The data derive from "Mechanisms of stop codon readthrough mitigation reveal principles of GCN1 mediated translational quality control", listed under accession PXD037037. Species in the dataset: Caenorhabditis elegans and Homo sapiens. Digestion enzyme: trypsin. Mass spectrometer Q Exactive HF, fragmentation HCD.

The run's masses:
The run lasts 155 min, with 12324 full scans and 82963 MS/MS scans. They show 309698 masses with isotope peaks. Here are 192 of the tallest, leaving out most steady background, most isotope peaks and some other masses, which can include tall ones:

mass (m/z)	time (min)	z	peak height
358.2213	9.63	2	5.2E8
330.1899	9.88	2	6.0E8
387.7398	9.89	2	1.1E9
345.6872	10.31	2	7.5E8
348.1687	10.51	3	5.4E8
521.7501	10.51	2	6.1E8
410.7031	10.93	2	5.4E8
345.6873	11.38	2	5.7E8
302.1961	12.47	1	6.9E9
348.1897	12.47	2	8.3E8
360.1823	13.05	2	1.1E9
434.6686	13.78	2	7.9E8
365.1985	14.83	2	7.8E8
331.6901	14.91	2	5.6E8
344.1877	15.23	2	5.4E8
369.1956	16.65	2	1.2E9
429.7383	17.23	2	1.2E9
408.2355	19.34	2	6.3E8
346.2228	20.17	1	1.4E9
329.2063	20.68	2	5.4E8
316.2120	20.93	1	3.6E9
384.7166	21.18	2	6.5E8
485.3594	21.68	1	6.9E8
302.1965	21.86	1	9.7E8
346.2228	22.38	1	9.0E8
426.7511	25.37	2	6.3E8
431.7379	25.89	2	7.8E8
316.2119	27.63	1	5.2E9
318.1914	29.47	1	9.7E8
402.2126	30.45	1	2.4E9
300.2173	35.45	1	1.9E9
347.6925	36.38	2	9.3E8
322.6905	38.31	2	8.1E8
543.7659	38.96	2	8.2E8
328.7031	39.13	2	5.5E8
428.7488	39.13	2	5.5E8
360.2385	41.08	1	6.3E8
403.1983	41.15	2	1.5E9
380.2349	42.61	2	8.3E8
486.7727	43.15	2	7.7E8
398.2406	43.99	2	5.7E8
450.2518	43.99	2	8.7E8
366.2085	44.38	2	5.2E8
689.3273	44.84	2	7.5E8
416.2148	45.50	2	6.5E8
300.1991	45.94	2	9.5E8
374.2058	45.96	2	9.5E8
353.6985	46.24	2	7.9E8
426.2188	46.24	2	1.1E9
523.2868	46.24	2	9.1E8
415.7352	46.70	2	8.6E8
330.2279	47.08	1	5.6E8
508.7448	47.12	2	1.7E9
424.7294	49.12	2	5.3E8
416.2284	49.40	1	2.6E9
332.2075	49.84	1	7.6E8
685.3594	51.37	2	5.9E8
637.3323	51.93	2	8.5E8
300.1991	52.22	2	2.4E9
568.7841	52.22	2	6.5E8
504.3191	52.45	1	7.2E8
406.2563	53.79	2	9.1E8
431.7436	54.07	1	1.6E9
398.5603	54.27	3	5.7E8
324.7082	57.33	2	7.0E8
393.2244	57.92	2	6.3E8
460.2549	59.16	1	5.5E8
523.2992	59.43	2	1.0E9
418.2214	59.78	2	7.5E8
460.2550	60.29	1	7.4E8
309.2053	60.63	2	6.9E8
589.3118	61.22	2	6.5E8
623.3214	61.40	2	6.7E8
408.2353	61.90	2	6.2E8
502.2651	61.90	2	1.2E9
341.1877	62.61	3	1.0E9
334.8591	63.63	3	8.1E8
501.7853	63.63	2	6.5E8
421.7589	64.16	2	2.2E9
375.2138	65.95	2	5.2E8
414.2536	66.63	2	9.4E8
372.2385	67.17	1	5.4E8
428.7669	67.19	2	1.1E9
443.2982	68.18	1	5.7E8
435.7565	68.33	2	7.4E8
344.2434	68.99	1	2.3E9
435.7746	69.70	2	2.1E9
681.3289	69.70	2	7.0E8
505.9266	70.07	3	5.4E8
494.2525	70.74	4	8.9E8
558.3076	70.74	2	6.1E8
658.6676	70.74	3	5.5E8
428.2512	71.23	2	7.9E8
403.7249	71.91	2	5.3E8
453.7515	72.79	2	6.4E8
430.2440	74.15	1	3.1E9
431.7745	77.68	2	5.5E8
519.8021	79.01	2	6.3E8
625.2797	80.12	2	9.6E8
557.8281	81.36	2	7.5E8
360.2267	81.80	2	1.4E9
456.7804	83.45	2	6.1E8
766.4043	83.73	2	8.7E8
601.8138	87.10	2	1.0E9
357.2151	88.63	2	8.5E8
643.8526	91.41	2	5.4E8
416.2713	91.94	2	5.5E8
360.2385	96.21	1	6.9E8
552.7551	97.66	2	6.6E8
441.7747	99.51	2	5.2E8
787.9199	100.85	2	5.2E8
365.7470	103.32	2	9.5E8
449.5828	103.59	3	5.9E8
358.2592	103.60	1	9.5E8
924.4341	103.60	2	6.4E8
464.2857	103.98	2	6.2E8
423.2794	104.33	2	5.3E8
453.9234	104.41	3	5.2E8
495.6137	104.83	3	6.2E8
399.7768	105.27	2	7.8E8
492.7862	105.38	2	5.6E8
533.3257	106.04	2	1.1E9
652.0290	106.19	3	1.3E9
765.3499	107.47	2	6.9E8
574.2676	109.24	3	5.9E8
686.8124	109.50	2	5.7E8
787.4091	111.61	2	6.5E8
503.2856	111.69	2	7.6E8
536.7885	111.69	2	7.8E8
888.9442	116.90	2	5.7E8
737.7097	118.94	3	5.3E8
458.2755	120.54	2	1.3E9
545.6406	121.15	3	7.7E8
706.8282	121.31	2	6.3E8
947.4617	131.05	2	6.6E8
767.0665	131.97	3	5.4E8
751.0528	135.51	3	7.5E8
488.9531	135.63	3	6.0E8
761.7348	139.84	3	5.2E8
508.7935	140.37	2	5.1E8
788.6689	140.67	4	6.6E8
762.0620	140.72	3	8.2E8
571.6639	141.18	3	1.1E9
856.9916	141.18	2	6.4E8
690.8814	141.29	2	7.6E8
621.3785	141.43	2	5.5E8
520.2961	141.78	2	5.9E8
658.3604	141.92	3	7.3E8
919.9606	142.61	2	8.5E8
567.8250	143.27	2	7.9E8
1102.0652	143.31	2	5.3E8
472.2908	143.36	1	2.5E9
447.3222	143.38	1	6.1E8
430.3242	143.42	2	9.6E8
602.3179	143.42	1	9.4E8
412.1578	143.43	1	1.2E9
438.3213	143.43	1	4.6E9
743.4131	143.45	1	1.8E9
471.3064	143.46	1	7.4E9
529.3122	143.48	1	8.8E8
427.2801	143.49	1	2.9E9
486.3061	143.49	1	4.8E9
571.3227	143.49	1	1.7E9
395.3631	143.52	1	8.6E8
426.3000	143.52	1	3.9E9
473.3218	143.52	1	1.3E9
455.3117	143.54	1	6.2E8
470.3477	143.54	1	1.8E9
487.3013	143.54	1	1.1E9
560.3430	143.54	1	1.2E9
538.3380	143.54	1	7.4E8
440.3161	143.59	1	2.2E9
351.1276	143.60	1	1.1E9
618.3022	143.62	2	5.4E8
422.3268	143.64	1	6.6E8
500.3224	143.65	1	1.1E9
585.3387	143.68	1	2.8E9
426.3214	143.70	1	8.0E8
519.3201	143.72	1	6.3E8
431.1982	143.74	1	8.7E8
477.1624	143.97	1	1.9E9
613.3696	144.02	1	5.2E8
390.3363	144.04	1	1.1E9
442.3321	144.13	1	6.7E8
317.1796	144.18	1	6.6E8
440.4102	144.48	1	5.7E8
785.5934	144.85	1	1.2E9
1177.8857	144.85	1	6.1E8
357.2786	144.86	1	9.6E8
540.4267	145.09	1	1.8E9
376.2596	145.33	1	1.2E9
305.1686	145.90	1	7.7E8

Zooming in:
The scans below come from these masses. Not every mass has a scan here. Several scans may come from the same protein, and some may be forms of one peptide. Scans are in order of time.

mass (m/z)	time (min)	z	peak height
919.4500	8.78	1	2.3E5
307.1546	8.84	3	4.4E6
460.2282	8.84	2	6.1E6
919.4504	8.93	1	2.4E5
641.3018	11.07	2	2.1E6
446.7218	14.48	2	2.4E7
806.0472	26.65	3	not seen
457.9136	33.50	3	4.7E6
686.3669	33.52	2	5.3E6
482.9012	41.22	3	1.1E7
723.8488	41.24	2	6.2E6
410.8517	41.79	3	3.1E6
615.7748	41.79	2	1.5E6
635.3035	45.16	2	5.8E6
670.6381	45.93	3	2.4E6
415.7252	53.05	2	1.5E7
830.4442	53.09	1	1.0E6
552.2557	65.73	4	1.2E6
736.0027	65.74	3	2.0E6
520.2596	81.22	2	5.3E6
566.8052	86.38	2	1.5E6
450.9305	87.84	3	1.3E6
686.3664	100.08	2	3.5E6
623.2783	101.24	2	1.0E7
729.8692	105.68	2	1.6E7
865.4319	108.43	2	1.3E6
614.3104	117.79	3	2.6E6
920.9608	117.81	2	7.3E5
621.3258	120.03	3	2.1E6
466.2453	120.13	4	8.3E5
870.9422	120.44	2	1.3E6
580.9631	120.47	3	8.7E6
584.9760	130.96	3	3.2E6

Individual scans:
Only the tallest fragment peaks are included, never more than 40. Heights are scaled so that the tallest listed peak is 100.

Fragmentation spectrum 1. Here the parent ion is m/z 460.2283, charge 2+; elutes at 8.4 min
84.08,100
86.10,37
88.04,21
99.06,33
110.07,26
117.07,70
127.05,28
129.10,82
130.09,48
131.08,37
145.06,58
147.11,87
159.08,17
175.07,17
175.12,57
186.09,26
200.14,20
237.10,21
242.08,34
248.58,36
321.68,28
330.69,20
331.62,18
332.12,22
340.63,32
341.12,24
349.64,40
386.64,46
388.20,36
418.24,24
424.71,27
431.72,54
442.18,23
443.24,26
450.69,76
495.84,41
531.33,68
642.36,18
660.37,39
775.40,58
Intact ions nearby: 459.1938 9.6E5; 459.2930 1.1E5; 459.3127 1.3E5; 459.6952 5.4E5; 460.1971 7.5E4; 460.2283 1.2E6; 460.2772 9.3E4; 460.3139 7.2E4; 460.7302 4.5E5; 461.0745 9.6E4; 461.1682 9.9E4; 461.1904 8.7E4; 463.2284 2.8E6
What it could be:
  ASDDDIRK (prob. 95%)
Labelled peaks:
mz,ion
147.11,y1 +K
531.33,y4 +DIR
424.71,y7(2+) +SDD
159.08,b2 +AS
129.10,y1-H2O
130.09,y1-NH3
131.08,a2
84.08,Imm-K-NH3
86.10,Imm-L/I
88.04,Imm-D

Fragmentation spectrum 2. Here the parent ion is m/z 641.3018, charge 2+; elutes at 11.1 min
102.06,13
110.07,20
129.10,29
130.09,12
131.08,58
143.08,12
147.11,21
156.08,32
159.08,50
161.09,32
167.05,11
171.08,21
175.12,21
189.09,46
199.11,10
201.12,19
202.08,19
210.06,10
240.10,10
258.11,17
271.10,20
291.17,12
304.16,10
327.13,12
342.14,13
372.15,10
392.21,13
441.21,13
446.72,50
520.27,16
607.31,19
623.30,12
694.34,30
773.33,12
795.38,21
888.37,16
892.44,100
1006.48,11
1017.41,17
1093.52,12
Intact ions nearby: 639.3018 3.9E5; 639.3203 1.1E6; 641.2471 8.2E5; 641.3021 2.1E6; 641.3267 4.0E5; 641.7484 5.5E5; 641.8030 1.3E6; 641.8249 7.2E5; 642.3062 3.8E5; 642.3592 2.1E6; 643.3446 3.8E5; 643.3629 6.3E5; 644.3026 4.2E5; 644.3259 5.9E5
What it could be:
  TSSNPTSSGATGSK (prob. 99%)
Labelled peaks:
mz,ion
147.11,y1 +K
291.17,y3 +GS
392.21,y4 +T
520.27,y6 +GA
607.31,y7 +S
304.16,y7(2+)
694.34,y8 +S
795.38,y9 +T
892.44,y10 +P
446.72,y10(2+)
1006.48,y11 +N
1093.52,y12 +S
189.09,b2 +TS
129.10,y1-H2O
130.09,y1-NH3
171.08,b2-H2O
258.11,b3-H2O
372.15,b4-H2O
161.09,a2
131.08,int. TG-CO
159.08,int. TG
199.11,int. PT
202.08,int. SN

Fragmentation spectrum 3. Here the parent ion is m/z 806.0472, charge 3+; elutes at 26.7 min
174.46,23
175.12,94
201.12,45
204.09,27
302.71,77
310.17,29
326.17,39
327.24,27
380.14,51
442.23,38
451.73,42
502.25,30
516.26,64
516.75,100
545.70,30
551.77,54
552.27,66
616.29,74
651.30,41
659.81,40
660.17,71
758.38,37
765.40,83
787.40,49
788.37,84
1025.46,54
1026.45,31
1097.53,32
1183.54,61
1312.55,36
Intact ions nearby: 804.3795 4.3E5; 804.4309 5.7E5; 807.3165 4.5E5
What it could be:
  RHLETQHEAESASQNEYTQR via the M+2 peak (prob. 90%)
Labelled peaks:
mz,ion
175.12,y1 +R
1025.46,y8
1183.54,y10 +SA
765.40,b6
451.73,b7(2+) +H
516.26,b8(2+) +E
551.77,b9(2+) +A
616.29,b10(2+) +E
659.81,b11(2+) +S
310.17,b5-H2O(2+)
651.30,b11-NH3(2+)
552.27,b9(2+) iso1

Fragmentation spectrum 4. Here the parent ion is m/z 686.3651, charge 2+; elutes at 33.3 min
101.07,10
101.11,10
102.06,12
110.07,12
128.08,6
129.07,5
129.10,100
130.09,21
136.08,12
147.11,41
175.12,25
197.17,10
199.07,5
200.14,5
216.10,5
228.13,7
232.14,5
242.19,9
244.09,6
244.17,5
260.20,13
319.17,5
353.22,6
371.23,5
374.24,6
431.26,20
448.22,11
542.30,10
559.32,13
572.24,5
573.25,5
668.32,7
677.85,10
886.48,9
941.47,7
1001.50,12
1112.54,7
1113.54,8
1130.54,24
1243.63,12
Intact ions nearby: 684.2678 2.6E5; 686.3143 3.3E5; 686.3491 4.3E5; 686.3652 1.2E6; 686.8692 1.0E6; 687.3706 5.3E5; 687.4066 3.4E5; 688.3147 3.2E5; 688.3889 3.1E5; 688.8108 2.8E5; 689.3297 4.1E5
What it could be:
  KLEDNNVQGNLK (prob. 99%)
Labelled peaks:
mz,ion
147.11,y1 +K
260.20,y2 +L
374.24,y3 +N
431.26,y4 +G
559.32,y5 +Q
886.48,y8 +NNV
1001.50,y9 +D
1130.54,y10 +E
1243.63,y11 +L
242.19,b2 +KL
371.23,b3 +E
941.47,b8
1112.54,b10 +GN
129.10,y1-H2O
130.09,y1-NH3
542.30,y5-NH3
353.22,b3-H2O
101.11,a1
677.85,parent-NH3(2+)
200.14,int. VQ-CO
228.13,int. VQ
101.07,Imm-Q
102.06,Imm-E
1113.54,b10 iso1

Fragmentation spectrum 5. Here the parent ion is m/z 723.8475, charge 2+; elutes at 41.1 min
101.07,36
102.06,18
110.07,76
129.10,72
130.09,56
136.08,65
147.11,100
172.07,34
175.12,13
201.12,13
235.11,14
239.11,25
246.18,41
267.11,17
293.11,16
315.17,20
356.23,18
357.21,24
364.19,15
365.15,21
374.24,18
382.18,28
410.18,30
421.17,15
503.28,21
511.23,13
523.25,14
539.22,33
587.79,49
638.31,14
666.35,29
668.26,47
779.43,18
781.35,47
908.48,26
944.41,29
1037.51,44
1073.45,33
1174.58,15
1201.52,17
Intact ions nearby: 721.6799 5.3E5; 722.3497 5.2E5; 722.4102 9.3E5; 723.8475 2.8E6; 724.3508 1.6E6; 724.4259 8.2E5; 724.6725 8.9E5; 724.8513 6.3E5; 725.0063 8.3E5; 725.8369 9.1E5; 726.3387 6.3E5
What it could be:
  GNTHEEIYEQVK (prob. 99%)
Labelled peaks:
mz,ion
147.11,y1 +K
246.18,y2 +V
374.24,y3 +Q
503.28,y4 +E
666.35,y5 +Y
779.43,y6 +I
908.48,y7 +E
1037.51,y8 +E
1174.58,y9 +H
587.79,y9(2+)
638.31,y10(2+) +T
172.07,b2 +GN
410.18,b4 +TH
539.22,b5 +E
668.26,b6 +E
781.35,b7 +I
944.41,b8 +Y
1073.45,b9 +E
1201.52,b10 +Q
129.10,y1-H2O
130.09,y1-NH3
356.23,y3-H2O
357.21,y3-NH3
382.18,a4
511.23,a5
239.11,int. TH
267.11,int. HE
293.11,int. YE
421.17,int. YEQ
101.07,Imm-Q
102.06,Imm-E
110.07,Imm-H
136.08,Imm-Y

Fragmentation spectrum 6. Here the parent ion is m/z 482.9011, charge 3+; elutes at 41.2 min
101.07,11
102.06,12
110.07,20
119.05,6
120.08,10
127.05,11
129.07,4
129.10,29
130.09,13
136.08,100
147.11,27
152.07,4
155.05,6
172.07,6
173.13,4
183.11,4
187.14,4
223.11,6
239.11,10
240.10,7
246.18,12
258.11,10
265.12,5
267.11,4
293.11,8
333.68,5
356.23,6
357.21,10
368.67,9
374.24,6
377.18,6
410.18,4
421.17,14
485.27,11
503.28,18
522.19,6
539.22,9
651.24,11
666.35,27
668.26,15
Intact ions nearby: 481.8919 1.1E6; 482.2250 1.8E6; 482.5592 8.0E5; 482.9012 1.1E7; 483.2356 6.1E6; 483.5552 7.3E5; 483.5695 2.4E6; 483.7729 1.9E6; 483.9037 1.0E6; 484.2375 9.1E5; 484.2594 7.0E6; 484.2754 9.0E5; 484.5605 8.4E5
The same neutral mass as scan 5, at another charge and at about the same time. Recurring here: scan 5's b4, b5, b6, y1, y2, y3, y4 and y5.
What it could be:
  GNTHEEIYEQVK (prob. 99%)
Labelled peaks:
mz,ion
147.11,y1 +K
246.18,y2 +V
374.24,y3 +Q
503.28,y4 +E
666.35,y5 +Y
333.68,y5(2+)
172.07,b2 +GN
410.18,b4 +TH
539.22,b5 +E
668.26,b6 +E
129.10,y1-H2O
130.09,y1-NH3
356.23,y3-H2O
357.21,y3-NH3
485.27,y4-H2O
155.05,b2-NH3
522.19,b5-NH3
651.24,b6-NH3
239.11,int. TH
240.10,int. EQ-H2O
258.11,int. EQ
265.12,int. YE-CO
267.11,int. HE
293.11,int. YE
421.17,int. YEQ
101.07,Imm-Q
102.06,Imm-E
110.07,Imm-H
136.08,Imm-Y

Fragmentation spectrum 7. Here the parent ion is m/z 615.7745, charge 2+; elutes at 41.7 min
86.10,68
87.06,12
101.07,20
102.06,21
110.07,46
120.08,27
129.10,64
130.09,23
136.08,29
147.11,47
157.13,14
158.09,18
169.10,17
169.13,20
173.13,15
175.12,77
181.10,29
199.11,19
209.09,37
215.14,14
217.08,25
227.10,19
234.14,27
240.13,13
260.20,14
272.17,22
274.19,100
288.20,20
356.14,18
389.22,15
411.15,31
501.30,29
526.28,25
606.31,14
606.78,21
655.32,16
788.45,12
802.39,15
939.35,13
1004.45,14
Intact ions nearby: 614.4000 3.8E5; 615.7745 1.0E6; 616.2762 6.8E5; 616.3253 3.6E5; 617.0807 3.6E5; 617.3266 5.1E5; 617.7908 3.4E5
What it could be:
  EPSDFEHDVR (prob. 99%)
Labelled peaks:
mz,ion
175.12,y1 +R
274.19,y2 +V
389.22,y3 +D
526.28,y4 +H
655.32,y5 +E
802.39,y6 +F
1004.45,y8 +SD
227.10,b2 +EP
158.09,y1-NH3
209.09,b2-H2O
411.15,b4-H2O
939.35,b8-H2O
102.06,a1
199.11,a2
606.78,parent-H2O(2+)
110.07,Imm-H
120.08,Imm-F

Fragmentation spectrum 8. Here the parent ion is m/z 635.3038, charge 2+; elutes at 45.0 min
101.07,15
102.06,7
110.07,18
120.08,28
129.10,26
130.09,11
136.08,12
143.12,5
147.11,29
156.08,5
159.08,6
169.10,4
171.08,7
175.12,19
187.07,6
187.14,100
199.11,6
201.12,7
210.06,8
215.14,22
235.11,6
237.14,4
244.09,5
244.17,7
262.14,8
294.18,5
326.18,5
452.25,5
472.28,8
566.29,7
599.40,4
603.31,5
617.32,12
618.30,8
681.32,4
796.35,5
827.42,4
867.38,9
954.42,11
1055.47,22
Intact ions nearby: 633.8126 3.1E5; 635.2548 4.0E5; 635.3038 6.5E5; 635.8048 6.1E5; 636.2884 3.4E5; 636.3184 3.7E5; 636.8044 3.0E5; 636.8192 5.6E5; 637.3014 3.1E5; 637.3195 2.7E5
What it could be:
  TITSADDNGTFK (prob. 99%)
Labelled peaks:
mz,ion
147.11,y1 +K
294.18,y2 +F
452.25,y4 +GT
566.29,y5 +N
681.32,y6 +D
796.35,y7 +D
867.38,y8 +A
954.42,y9 +S
1055.47,y10 +T
215.14,b2 +TI
129.10,y1-H2O
130.09,y1-NH3
187.14,a2
159.08,int. SA
187.07,int. AD
120.08,Imm-F

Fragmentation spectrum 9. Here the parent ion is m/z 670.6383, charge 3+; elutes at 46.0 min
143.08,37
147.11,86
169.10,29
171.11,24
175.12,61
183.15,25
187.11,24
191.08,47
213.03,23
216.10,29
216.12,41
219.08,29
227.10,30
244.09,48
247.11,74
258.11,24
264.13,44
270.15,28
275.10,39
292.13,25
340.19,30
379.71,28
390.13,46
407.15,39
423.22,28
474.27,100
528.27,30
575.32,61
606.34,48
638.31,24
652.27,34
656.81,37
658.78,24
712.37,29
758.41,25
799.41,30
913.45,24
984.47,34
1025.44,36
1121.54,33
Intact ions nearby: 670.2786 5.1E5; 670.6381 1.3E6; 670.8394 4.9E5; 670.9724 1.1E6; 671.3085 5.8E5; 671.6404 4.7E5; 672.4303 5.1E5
What it could be:
  QYDQYGAEAANSHTPTTR (prob. 99%)
Labelled peaks:
mz,ion
175.12,y1 +R
474.27,y4 +PTT
575.32,y5 +T
712.37,y6 +H
799.41,y7 +S
913.45,y8 +N
984.47,y9 +A
528.27,y10(2+) +A
656.81,y13(2+) +GAE
292.13,b2 +QY
407.15,b3 +D
275.10,b2-NH3
390.13,b3-NH3
264.13,a2
258.11,int. GAE

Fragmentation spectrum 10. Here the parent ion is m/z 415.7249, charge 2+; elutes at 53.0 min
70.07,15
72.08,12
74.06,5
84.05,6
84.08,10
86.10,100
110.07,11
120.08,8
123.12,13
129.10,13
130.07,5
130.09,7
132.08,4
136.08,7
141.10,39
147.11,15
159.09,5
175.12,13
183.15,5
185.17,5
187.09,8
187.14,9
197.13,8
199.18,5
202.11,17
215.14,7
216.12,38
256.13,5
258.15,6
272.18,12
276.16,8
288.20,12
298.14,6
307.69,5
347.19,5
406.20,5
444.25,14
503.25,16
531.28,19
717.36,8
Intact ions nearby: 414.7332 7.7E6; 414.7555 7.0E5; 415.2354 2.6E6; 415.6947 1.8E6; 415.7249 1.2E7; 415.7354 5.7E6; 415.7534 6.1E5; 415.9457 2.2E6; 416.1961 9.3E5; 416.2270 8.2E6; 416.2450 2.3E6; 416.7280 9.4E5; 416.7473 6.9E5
What it could be:
  LWSPAEK (prob. 98%)
Labelled peaks:
mz,ion
147.11,y1 +K
276.16,y2 +E
347.19,y3 +A
444.25,y4 +P
531.28,y5 +S
717.36,y6 +W
129.10,y1-H2O
130.09,y1-NH3
258.15,y2-H2O
272.18,a2
256.13,int. SPA
298.14,int. PAE
70.07,Imm-P
84.05,Imm-E-H2O
84.08,Imm-K-NH3
86.10,Imm-L/I
159.09,Imm-W

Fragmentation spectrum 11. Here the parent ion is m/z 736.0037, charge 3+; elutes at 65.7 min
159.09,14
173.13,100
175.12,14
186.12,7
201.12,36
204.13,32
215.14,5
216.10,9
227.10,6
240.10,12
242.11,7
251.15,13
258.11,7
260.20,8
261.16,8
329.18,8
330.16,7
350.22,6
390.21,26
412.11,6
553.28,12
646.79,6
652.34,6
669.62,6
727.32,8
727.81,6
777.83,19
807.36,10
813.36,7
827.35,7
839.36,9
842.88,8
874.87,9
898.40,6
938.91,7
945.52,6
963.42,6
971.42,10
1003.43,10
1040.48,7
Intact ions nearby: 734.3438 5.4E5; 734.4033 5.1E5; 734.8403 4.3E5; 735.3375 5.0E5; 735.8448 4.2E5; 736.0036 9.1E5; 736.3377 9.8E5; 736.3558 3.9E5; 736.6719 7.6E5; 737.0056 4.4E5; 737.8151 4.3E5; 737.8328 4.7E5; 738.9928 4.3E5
What it could be:
  SLEQAPREEHDM[+15.9949]DVYWGK (prob. 99%)
Labelled peaks:
mz,ion
204.13,y2 +GK
390.21,y3 +W
553.28,y4 +Y
652.34,y5 +V
839.36,y13(2+)
874.87,y14(2+) +A
938.91,y15(2+) +Q
1003.43,y16(2+) +E
201.12,b2 +SL
330.16,b3 +E
1040.48,b9
646.79,b11(2+) +HD
777.83,b13(2+) +M[+15.9949]D
827.35,b14(2+) +V
186.12,y2-H2O
807.36,y13-CH4SO(2+)
842.88,y14-CH4SO(2+)
173.13,a2
240.10,int. EQ-H2O
258.11,int. EQ
159.09,Imm-W

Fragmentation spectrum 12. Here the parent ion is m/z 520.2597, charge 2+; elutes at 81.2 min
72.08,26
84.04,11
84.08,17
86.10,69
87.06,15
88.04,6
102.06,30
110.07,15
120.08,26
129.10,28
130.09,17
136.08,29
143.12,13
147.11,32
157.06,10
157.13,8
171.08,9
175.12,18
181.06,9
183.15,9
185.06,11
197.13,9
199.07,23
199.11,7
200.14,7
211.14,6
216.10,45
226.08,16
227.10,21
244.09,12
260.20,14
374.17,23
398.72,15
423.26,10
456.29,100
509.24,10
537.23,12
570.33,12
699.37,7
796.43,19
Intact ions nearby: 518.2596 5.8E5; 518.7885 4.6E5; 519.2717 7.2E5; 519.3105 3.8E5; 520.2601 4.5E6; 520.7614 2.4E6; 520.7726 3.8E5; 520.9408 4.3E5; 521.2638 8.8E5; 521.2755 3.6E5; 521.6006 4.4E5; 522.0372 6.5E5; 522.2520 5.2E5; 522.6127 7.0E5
What it could be:
  NEPEFYLK (prob. 99%)
Labelled peaks:
mz,ion
147.11,y1 +K
260.20,y2 +L
423.26,y3 +Y
570.33,y4 +F
699.37,y5 +E
796.43,y6 +P
398.72,y6(2+)
244.09,b2 +NE
129.10,y1-H2O
130.09,y1-NH3
226.08,b2-H2O
87.06,a1
216.10,a2
199.11,int. EP-CO
227.10,int. EP
374.17,int. PEF
537.23,int. PEFY
84.04,Imm-E-H2O
84.08,Imm-K-NH3
86.10,Imm-L/I
102.06,Imm-E
120.08,Imm-F
136.08,Imm-Y

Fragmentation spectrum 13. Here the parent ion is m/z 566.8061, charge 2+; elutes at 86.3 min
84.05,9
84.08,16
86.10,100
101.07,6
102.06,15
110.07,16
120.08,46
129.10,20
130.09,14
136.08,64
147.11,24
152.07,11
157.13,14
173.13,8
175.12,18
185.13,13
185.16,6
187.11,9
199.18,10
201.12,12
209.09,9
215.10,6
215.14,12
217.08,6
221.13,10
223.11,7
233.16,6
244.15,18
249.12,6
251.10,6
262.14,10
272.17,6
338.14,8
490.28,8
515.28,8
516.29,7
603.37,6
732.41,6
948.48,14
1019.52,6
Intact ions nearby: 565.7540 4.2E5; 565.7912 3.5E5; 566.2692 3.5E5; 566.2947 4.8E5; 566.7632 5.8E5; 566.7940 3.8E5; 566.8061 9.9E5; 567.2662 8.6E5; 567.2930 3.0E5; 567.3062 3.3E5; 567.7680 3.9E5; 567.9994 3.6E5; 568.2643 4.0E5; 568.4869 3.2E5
What it could be:
  IASEEIFAPR (prob. 99%)
Labelled peaks:
mz,ion
175.12,y1 +R
272.17,y2 +P
490.28,y4 +FA
603.37,y5 +I
732.41,y6 +E
948.48,y8 +SE
1019.52,y9 +A
185.13,b2 +IA
157.13,a2
84.05,Imm-E-H2O
86.10,Imm-L/I
102.06,Imm-E
120.08,Imm-F

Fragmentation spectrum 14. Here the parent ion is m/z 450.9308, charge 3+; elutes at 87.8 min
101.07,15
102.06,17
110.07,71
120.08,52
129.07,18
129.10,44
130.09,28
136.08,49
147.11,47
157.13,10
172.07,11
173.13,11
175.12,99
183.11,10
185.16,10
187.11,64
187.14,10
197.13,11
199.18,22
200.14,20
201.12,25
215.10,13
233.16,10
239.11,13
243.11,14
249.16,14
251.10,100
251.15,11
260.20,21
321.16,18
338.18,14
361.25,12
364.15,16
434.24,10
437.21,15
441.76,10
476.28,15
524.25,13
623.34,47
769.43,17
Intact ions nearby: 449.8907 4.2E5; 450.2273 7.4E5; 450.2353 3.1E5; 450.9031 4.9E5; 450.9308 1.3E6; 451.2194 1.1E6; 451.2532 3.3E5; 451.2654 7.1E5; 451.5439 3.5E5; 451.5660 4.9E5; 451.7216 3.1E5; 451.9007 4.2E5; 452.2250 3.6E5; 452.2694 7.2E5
What it could be:
  AGNILLSDHAIVK (prob. 90%)
Labelled peaks:
mz,ion
147.11,y1 +K
769.43,y7
441.76,y8(2+) +L
129.07,b2 +AG
243.11,b3 +N
129.10,y1-H2O
130.09,y1-NH3
338.18,b4-H2O
101.07,a2
437.21,int. DHAI
110.07,Imm-H

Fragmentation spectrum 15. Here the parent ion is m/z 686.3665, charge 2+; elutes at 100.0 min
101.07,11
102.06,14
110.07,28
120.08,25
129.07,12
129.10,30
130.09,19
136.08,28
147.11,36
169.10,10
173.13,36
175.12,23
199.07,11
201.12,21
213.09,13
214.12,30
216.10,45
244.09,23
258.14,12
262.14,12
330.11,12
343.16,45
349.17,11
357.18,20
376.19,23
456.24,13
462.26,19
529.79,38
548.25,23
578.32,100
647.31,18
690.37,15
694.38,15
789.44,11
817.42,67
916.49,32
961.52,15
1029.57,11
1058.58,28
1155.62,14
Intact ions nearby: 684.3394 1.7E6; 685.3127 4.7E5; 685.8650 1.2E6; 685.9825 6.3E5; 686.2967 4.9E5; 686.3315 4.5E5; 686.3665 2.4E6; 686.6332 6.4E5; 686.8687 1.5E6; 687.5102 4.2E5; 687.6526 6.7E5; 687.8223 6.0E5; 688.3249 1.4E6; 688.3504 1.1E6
What it could be:
  VNELVGLVGDSNR (prob. 99%)
Labelled peaks:
mz,ion
175.12,y1 +R
376.19,y3 +SN
548.25,y5 +GD
647.31,y6 +V
817.42,y8 +GL
916.49,y9 +V
1029.57,y10 +L
214.12,b2 +VN
343.16,b3 +E
456.24,b4 +L
357.18,int. NEL
102.06,Imm-E

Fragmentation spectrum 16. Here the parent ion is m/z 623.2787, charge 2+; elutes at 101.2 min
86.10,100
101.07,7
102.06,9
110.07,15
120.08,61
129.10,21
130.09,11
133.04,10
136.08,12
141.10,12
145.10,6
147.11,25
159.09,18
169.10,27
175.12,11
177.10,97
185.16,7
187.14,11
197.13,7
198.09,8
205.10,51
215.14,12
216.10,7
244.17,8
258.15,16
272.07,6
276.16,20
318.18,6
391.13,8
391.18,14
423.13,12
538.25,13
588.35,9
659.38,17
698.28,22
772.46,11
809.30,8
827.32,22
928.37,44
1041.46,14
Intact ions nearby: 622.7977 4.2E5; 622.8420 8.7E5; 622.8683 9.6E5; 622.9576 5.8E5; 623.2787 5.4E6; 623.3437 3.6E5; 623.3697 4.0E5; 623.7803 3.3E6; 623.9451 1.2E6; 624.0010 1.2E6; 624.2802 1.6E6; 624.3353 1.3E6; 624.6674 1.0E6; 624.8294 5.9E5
What it could be:
  GFLTEC[+57.0215]FDEK (prob. 99%)
Labelled peaks:
mz,ion
147.11,y1 +K
276.16,y2 +E
391.18,y3 +D
538.25,y4 +F
698.28,y5 +C[+57.0215]
827.32,y6 +E
928.37,y7 +T
1041.46,y8 +L
205.10,b2 +GF
318.18,b3 +L
129.10,y1-H2O
130.09,y1-NH3
258.15,y2-H2O
177.10,a2
187.14,int. LT-CO
197.13,int. LT-H2O
215.14,int. LT
391.13,int. TEC[+57.0215]
423.13,int. C[+57.0215]FD
86.10,Imm-L/I
102.06,Imm-E
120.08,Imm-F
133.04,Imm-C(cam)

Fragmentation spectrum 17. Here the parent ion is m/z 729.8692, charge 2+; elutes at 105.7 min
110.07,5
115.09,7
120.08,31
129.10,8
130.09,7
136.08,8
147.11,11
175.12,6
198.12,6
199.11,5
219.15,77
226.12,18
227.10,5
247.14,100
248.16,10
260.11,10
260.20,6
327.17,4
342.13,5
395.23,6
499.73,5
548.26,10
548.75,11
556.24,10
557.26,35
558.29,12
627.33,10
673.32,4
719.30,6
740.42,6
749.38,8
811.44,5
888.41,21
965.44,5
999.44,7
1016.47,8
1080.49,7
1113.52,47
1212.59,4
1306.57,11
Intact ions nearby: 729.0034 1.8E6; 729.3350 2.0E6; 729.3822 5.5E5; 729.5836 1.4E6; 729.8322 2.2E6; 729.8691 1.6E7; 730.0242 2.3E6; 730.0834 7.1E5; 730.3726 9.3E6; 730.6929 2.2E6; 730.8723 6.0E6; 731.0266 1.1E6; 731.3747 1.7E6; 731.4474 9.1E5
What it could be:
  VFVPQTNDYFTK (prob. 99%)
Labelled peaks:
mz,ion
147.11,y1 +K
248.16,y2 +T
395.23,y3 +F
558.29,y4 +Y
673.32,y5 +D
888.41,y7 +TN
1016.47,y8 +Q
1113.52,y9 +P
557.26,y9(2+)
1212.59,y10 +V
247.14,b2 +VF
129.10,y1-H2O
130.09,y1-NH3
999.44,y8-NH3
499.73,y8-H2O(2+)
548.26,y9-H2O(2+)
548.75,y9-NH3(2+)
219.15,a2
198.12,int. PQ-CO
226.12,int. PQ
327.17,int. PQT
556.24,int. PQTND
719.30,int. PQTNDY
120.08,Imm-F
136.08,Imm-Y
Likely also present: HTALFGIAAPEDSESSTEVAR [z=3] - y1 175.12, b6 627.33, y7 749.38, b8 811.44, y12 1306.57

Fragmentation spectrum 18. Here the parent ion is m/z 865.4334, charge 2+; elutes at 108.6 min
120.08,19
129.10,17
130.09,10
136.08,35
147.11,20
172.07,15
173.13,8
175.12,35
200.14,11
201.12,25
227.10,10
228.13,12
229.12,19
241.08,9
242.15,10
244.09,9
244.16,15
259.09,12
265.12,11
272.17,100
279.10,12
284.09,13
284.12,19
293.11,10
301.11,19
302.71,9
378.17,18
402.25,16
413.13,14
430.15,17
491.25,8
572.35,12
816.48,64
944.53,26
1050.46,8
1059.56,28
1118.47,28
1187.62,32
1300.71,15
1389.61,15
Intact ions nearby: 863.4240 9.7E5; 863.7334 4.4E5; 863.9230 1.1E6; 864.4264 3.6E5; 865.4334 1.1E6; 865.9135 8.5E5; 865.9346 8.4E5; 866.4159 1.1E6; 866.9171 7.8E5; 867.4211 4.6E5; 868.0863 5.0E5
What it could be:
  GNEEIQDQPFGIQVR (prob. 99%)
Labelled peaks:
mz,ion
175.12,y1 +R
402.25,y3 +QV
572.35,y5 +GI
816.48,y7 +PF
944.53,y8 +Q
1059.56,y9 +D
1187.62,y10 +Q
1300.71,y11 +I
172.07,b2 +GN
301.11,b3 +E
430.15,b4 +E
284.09,b3-NH3
413.13,b4-NH3
200.14,int. QV-CO
228.13,int. QV
241.08,int. EE-H2O
242.15,int. IQ
244.09,int. NE
259.09,int. EE
120.08,Imm-F

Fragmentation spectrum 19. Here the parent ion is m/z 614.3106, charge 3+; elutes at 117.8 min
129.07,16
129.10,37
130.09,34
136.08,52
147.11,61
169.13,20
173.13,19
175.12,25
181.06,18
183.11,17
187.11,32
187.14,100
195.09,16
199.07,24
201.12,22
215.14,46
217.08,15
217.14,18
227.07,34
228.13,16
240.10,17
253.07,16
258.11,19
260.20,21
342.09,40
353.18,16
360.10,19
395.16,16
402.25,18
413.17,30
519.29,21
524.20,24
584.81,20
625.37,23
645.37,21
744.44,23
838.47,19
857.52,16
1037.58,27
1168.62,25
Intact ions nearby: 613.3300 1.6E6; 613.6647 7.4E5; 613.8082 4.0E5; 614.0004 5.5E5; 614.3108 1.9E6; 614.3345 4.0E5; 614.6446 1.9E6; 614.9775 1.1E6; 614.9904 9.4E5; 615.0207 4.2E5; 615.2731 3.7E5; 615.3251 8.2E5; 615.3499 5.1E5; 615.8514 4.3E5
What it could be:
  EDDVTIMAQNVHEVIK (prob. 90%)
Labelled peaks:
mz,ion
147.11,y1 +K
260.20,y2 +I
625.37,y5 +HEV
838.47,y7 +NV
1037.58,y9 +AQ
519.29,y9(2+)
1168.62,y10 +M
584.81,y10(2+)
360.10,b3 +EDD
129.10,y1-H2O
130.09,y1-NH3
227.07,b2-H2O
342.09,b3-H2O
217.08,a2

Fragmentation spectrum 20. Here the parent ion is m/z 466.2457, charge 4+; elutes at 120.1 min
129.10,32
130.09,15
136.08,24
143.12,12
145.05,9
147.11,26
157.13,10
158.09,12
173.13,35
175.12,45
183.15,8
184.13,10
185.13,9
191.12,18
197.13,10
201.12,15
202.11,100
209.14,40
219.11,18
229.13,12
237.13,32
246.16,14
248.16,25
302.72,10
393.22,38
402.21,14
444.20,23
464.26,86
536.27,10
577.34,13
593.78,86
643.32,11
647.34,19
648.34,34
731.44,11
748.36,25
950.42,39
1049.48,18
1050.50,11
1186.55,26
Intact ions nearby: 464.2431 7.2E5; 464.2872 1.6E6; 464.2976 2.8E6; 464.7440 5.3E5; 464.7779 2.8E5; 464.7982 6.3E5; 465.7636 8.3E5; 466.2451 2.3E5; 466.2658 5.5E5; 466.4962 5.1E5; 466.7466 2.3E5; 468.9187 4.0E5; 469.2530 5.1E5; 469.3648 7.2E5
What it could be:
  HVYSREDIADVIAFAR (prob. 99%)
Labelled peaks:
mz,ion
175.12,y1 +R
246.16,y2 +A
393.22,y3 +F
464.26,y4 +A
577.34,y5 +I
237.13,b2 +HV
444.20,b7(2+)
536.27,b9(2+) +IA
1186.55,b10 +D
593.78,b10(2+)
643.32,b11(2+) +V
158.09,y1-NH3
229.13,y2-NH3
209.14,a2
157.13,int. IA-CO
185.13,int. IA
191.12,int. AF-CO
219.11,int. AF
136.08,Imm-Y

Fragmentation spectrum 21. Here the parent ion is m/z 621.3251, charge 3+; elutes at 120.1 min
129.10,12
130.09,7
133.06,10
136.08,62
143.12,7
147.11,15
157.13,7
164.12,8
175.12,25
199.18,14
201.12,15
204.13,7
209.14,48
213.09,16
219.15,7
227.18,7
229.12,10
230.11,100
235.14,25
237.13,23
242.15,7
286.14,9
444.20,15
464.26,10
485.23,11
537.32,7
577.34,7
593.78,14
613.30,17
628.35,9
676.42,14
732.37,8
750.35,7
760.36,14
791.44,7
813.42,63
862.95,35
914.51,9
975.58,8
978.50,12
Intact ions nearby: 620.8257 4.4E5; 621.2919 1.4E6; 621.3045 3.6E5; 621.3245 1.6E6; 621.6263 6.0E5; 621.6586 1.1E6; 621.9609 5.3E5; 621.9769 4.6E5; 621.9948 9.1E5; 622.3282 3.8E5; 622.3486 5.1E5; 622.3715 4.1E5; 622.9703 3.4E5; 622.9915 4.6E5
The same neutral mass as scan 20, at another charge and at about the same time. Recurring here: that scan's b2, b7(2+), b10(2+), y1, y4 and y5.
What it could be:
  HVYSREDIADVIAFAR (prob. 99%)
Labelled peaks:
mz,ion
175.12,y1 +R
464.26,y4 +AFA
577.34,y5 +I
676.42,y6 +V
791.44,y7 +D
813.42,y14(2+)
862.95,y15(2+) +V
237.13,b2 +HV
444.20,b7(2+)
593.78,b10(2+) +IAD
209.14,a2
286.14,int. ADV
136.08,Imm-Y

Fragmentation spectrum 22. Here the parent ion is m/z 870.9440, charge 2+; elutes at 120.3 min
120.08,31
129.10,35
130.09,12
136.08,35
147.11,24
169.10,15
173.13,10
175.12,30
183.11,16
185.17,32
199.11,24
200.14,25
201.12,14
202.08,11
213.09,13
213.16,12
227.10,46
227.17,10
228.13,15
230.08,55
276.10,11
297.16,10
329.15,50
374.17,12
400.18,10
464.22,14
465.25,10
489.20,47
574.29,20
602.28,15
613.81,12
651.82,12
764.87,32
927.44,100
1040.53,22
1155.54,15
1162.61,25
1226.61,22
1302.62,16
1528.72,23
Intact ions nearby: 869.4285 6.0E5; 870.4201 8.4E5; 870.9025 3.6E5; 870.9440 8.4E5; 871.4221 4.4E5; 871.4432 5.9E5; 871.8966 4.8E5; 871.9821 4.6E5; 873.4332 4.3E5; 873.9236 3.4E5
What it could be:
  VIPEFDLPGHTSSWR (prob. 90%)
Labelled peaks:
mz,ion
175.12,y1 +R
927.44,y8
464.22,y8(2+)
1040.53,y9 +L
1302.62,y11 +FD
651.82,y11(2+)
1528.72,y13 +PE
764.87,y13(2+)
213.16,b2 +VI
185.17,a2
374.17,int. PEF
489.20,int. PEFD
602.28,int. PEFDL
120.08,Imm-F

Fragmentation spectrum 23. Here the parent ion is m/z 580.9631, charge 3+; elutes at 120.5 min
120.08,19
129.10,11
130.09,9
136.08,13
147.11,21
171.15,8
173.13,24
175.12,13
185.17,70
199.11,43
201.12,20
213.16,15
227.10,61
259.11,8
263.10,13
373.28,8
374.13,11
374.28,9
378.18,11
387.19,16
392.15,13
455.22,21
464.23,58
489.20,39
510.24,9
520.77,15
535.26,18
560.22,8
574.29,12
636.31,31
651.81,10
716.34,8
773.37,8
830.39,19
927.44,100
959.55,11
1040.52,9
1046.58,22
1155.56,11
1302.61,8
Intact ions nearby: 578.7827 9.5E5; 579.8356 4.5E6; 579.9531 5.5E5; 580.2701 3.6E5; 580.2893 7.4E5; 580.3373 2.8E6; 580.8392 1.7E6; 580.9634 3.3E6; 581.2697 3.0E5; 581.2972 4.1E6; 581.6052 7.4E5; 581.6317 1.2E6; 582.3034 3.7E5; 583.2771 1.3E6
Same neutral mass as scan 22, at another charge and at about the same time. Recurring here: scan 22's b2, y1, y8, y8(2+), y9, y11 and y11(2+).
What it could be:
  VIPEFDLPGHTSSWR (prob. 99%)
Labelled peaks:
mz,ion
175.12,y1 +R
535.26,y4 +SSW
636.31,y5 +T
773.37,y6 +H
387.19,y6(2+)
830.39,y7 +G
927.44,y8 +P
464.23,y8(2+)
1040.52,y9 +L
520.77,y9(2+)
1155.56,y10 +D
1302.61,y11 +F
651.81,y11(2+)
716.34,y12(2+) +E
510.24,y13(3+) +P
213.16,b2 +VI
378.18,y6-H2O(2+)
455.22,y8-H2O(2+)
185.17,a2
199.11,int. PE-CO
227.10,int. PE
263.10,int. FD
392.15,int. EFD
489.20,int. PEFD
120.08,Imm-F

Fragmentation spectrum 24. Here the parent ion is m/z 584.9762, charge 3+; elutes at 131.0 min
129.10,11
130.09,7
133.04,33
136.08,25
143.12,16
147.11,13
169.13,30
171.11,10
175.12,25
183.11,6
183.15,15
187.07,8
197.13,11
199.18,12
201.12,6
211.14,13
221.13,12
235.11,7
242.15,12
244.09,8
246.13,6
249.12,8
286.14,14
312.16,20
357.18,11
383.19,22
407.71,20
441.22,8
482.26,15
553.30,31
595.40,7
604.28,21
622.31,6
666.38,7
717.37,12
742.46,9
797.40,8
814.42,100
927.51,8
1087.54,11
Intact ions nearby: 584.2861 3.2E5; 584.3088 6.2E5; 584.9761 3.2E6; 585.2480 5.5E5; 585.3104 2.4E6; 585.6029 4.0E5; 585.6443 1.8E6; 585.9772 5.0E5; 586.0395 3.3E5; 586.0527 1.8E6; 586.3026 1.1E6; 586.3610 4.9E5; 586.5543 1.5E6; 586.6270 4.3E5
What it could be:
  PVDAVALC[+57.0215]IPLYHER (prob. 99%)
Labelled peaks:
mz,ion
175.12,y1 +R
441.22,y3 +HE
604.28,y4 +Y
717.37,y5 +L
814.42,y6 +P
407.71,y6(2+)
927.51,y7 +I
1087.54,y8 +C[+57.0215]
197.13,b2 +PV
312.16,b3 +D
383.19,b4 +A
482.26,b5 +V
553.30,b6 +A
666.38,b7 +L
797.40,y6-NH3
169.13,a2
143.12,int. AV-CO
171.11,int. AV
183.15,int. IP-CO
187.07,int. DA
211.14,int. IP
242.15,int. AVA
286.14,int. VDA
357.18,int. DAVA
133.04,Imm-C(cam)
136.08,Imm-Y

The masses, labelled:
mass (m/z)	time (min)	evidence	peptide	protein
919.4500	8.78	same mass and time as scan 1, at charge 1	ASDDDIRK	dnj-1
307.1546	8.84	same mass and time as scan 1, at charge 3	ASDDDIRK	dnj-1
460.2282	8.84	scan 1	ASDDDIRK	dnj-1
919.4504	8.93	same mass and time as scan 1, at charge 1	ASDDDIRK	dnj-1
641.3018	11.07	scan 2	TSSNPTSSGATGSK	bet-1
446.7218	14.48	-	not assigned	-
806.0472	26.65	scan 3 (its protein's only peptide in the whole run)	RHLETQHEAESASQNEYTQR via the M+2 peak	kin-18 (rests on one peptide)
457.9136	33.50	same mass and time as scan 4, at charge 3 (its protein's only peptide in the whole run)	KLEDNNVQGNLK	folt-2 (rests on one peptide)
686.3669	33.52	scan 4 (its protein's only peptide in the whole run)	KLEDNNVQGNLK	folt-2 (rests on one peptide)
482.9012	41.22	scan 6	GNTHEEIYEQVK	hex-1
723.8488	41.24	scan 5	GNTHEEIYEQVK	hex-1
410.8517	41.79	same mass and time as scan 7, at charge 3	EPSDFEHDVR	bet-1
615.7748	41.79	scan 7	EPSDFEHDVR	bet-1
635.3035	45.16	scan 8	TITSADDNGTFK	ttr-54
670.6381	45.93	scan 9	QYDQYGAEAANSHTPTTR	dnj-1
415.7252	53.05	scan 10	LWSPAEK	hex-1
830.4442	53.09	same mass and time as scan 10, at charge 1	LWSPAEK	hex-1
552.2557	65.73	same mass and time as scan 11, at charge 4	SLEQAPREEHDM[+15.9949]DVYWGK	bet-1
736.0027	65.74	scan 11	SLEQAPREEHDM[+15.9949]DVYWGK	bet-1
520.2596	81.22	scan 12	NEPEFYLK	ttr-54
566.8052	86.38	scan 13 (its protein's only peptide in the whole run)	IASEEIFAPR	mlt-11 (rests on one peptide)
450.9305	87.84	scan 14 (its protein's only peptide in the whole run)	AGNILLSDHAIVK	kin-18 (rests on one peptide)
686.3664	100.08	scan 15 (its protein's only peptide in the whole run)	VNELVGLVGDSNR	mdt-21 (rests on one peptide)
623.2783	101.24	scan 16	GFLTEC[+57.0215]FDEK	hex-1
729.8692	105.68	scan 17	VFVPQTNDYFTK	ttr-54
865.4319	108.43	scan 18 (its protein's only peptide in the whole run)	GNEEIQDQPFGIQVR	cir-1 (rests on one peptide)
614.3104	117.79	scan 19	EDDVTIMAQNVHEVIK	bet-1
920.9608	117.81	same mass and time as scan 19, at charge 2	EDDVTIMAQNVHEVIK	bet-1
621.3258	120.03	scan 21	HVYSREDIADVIAFAR	hex-1
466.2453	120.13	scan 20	HVYSREDIADVIAFAR	hex-1
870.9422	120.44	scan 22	VIPEFDLPGHTSSWR	hex-1
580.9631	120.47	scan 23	VIPEFDLPGHTSSWR	hex-1
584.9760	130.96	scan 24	PVDAVALC[+57.0215]IPLYHER	bet-1

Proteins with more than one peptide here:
- Scans 1 and 9: 2 peptides of DnaJ homolog subfamily B member 1 (dnj-1, Q17438). These scans cover residues 148-155 and 196-213 of its 401 residues.
- Scans 2, 7, 11, 19 and 24: 5 peptides of Bromodomain-containing protein bet-1 (bet-1, Q95Y80). These scans cover residues 67-81, 124-139, 141-158, 323-332 and 607-620 of its 853 residues.
- Scans 3 and 14: 2 peptides of Serine/threonine-protein kinase SULU (kin-18, P46549). These scans cover residues 156-168 and 749-768 of its 982 residues.
- Scans 5, 6, 10, 16, 20, 21, 22 and 23: 5 peptides of Beta-hexosaminidase A (hex-1, Q22492). These scans cover residues 234-249, 255-269, 273-282, 400-411 and 501-507 of its 555 residues.
- Scans 8, 12 and 17: 3 peptides of Transthyretin-like family protein (ttr-54, Q22499). These scans cover residues 67-78, 93-100 and 121-132 of its 138 residues.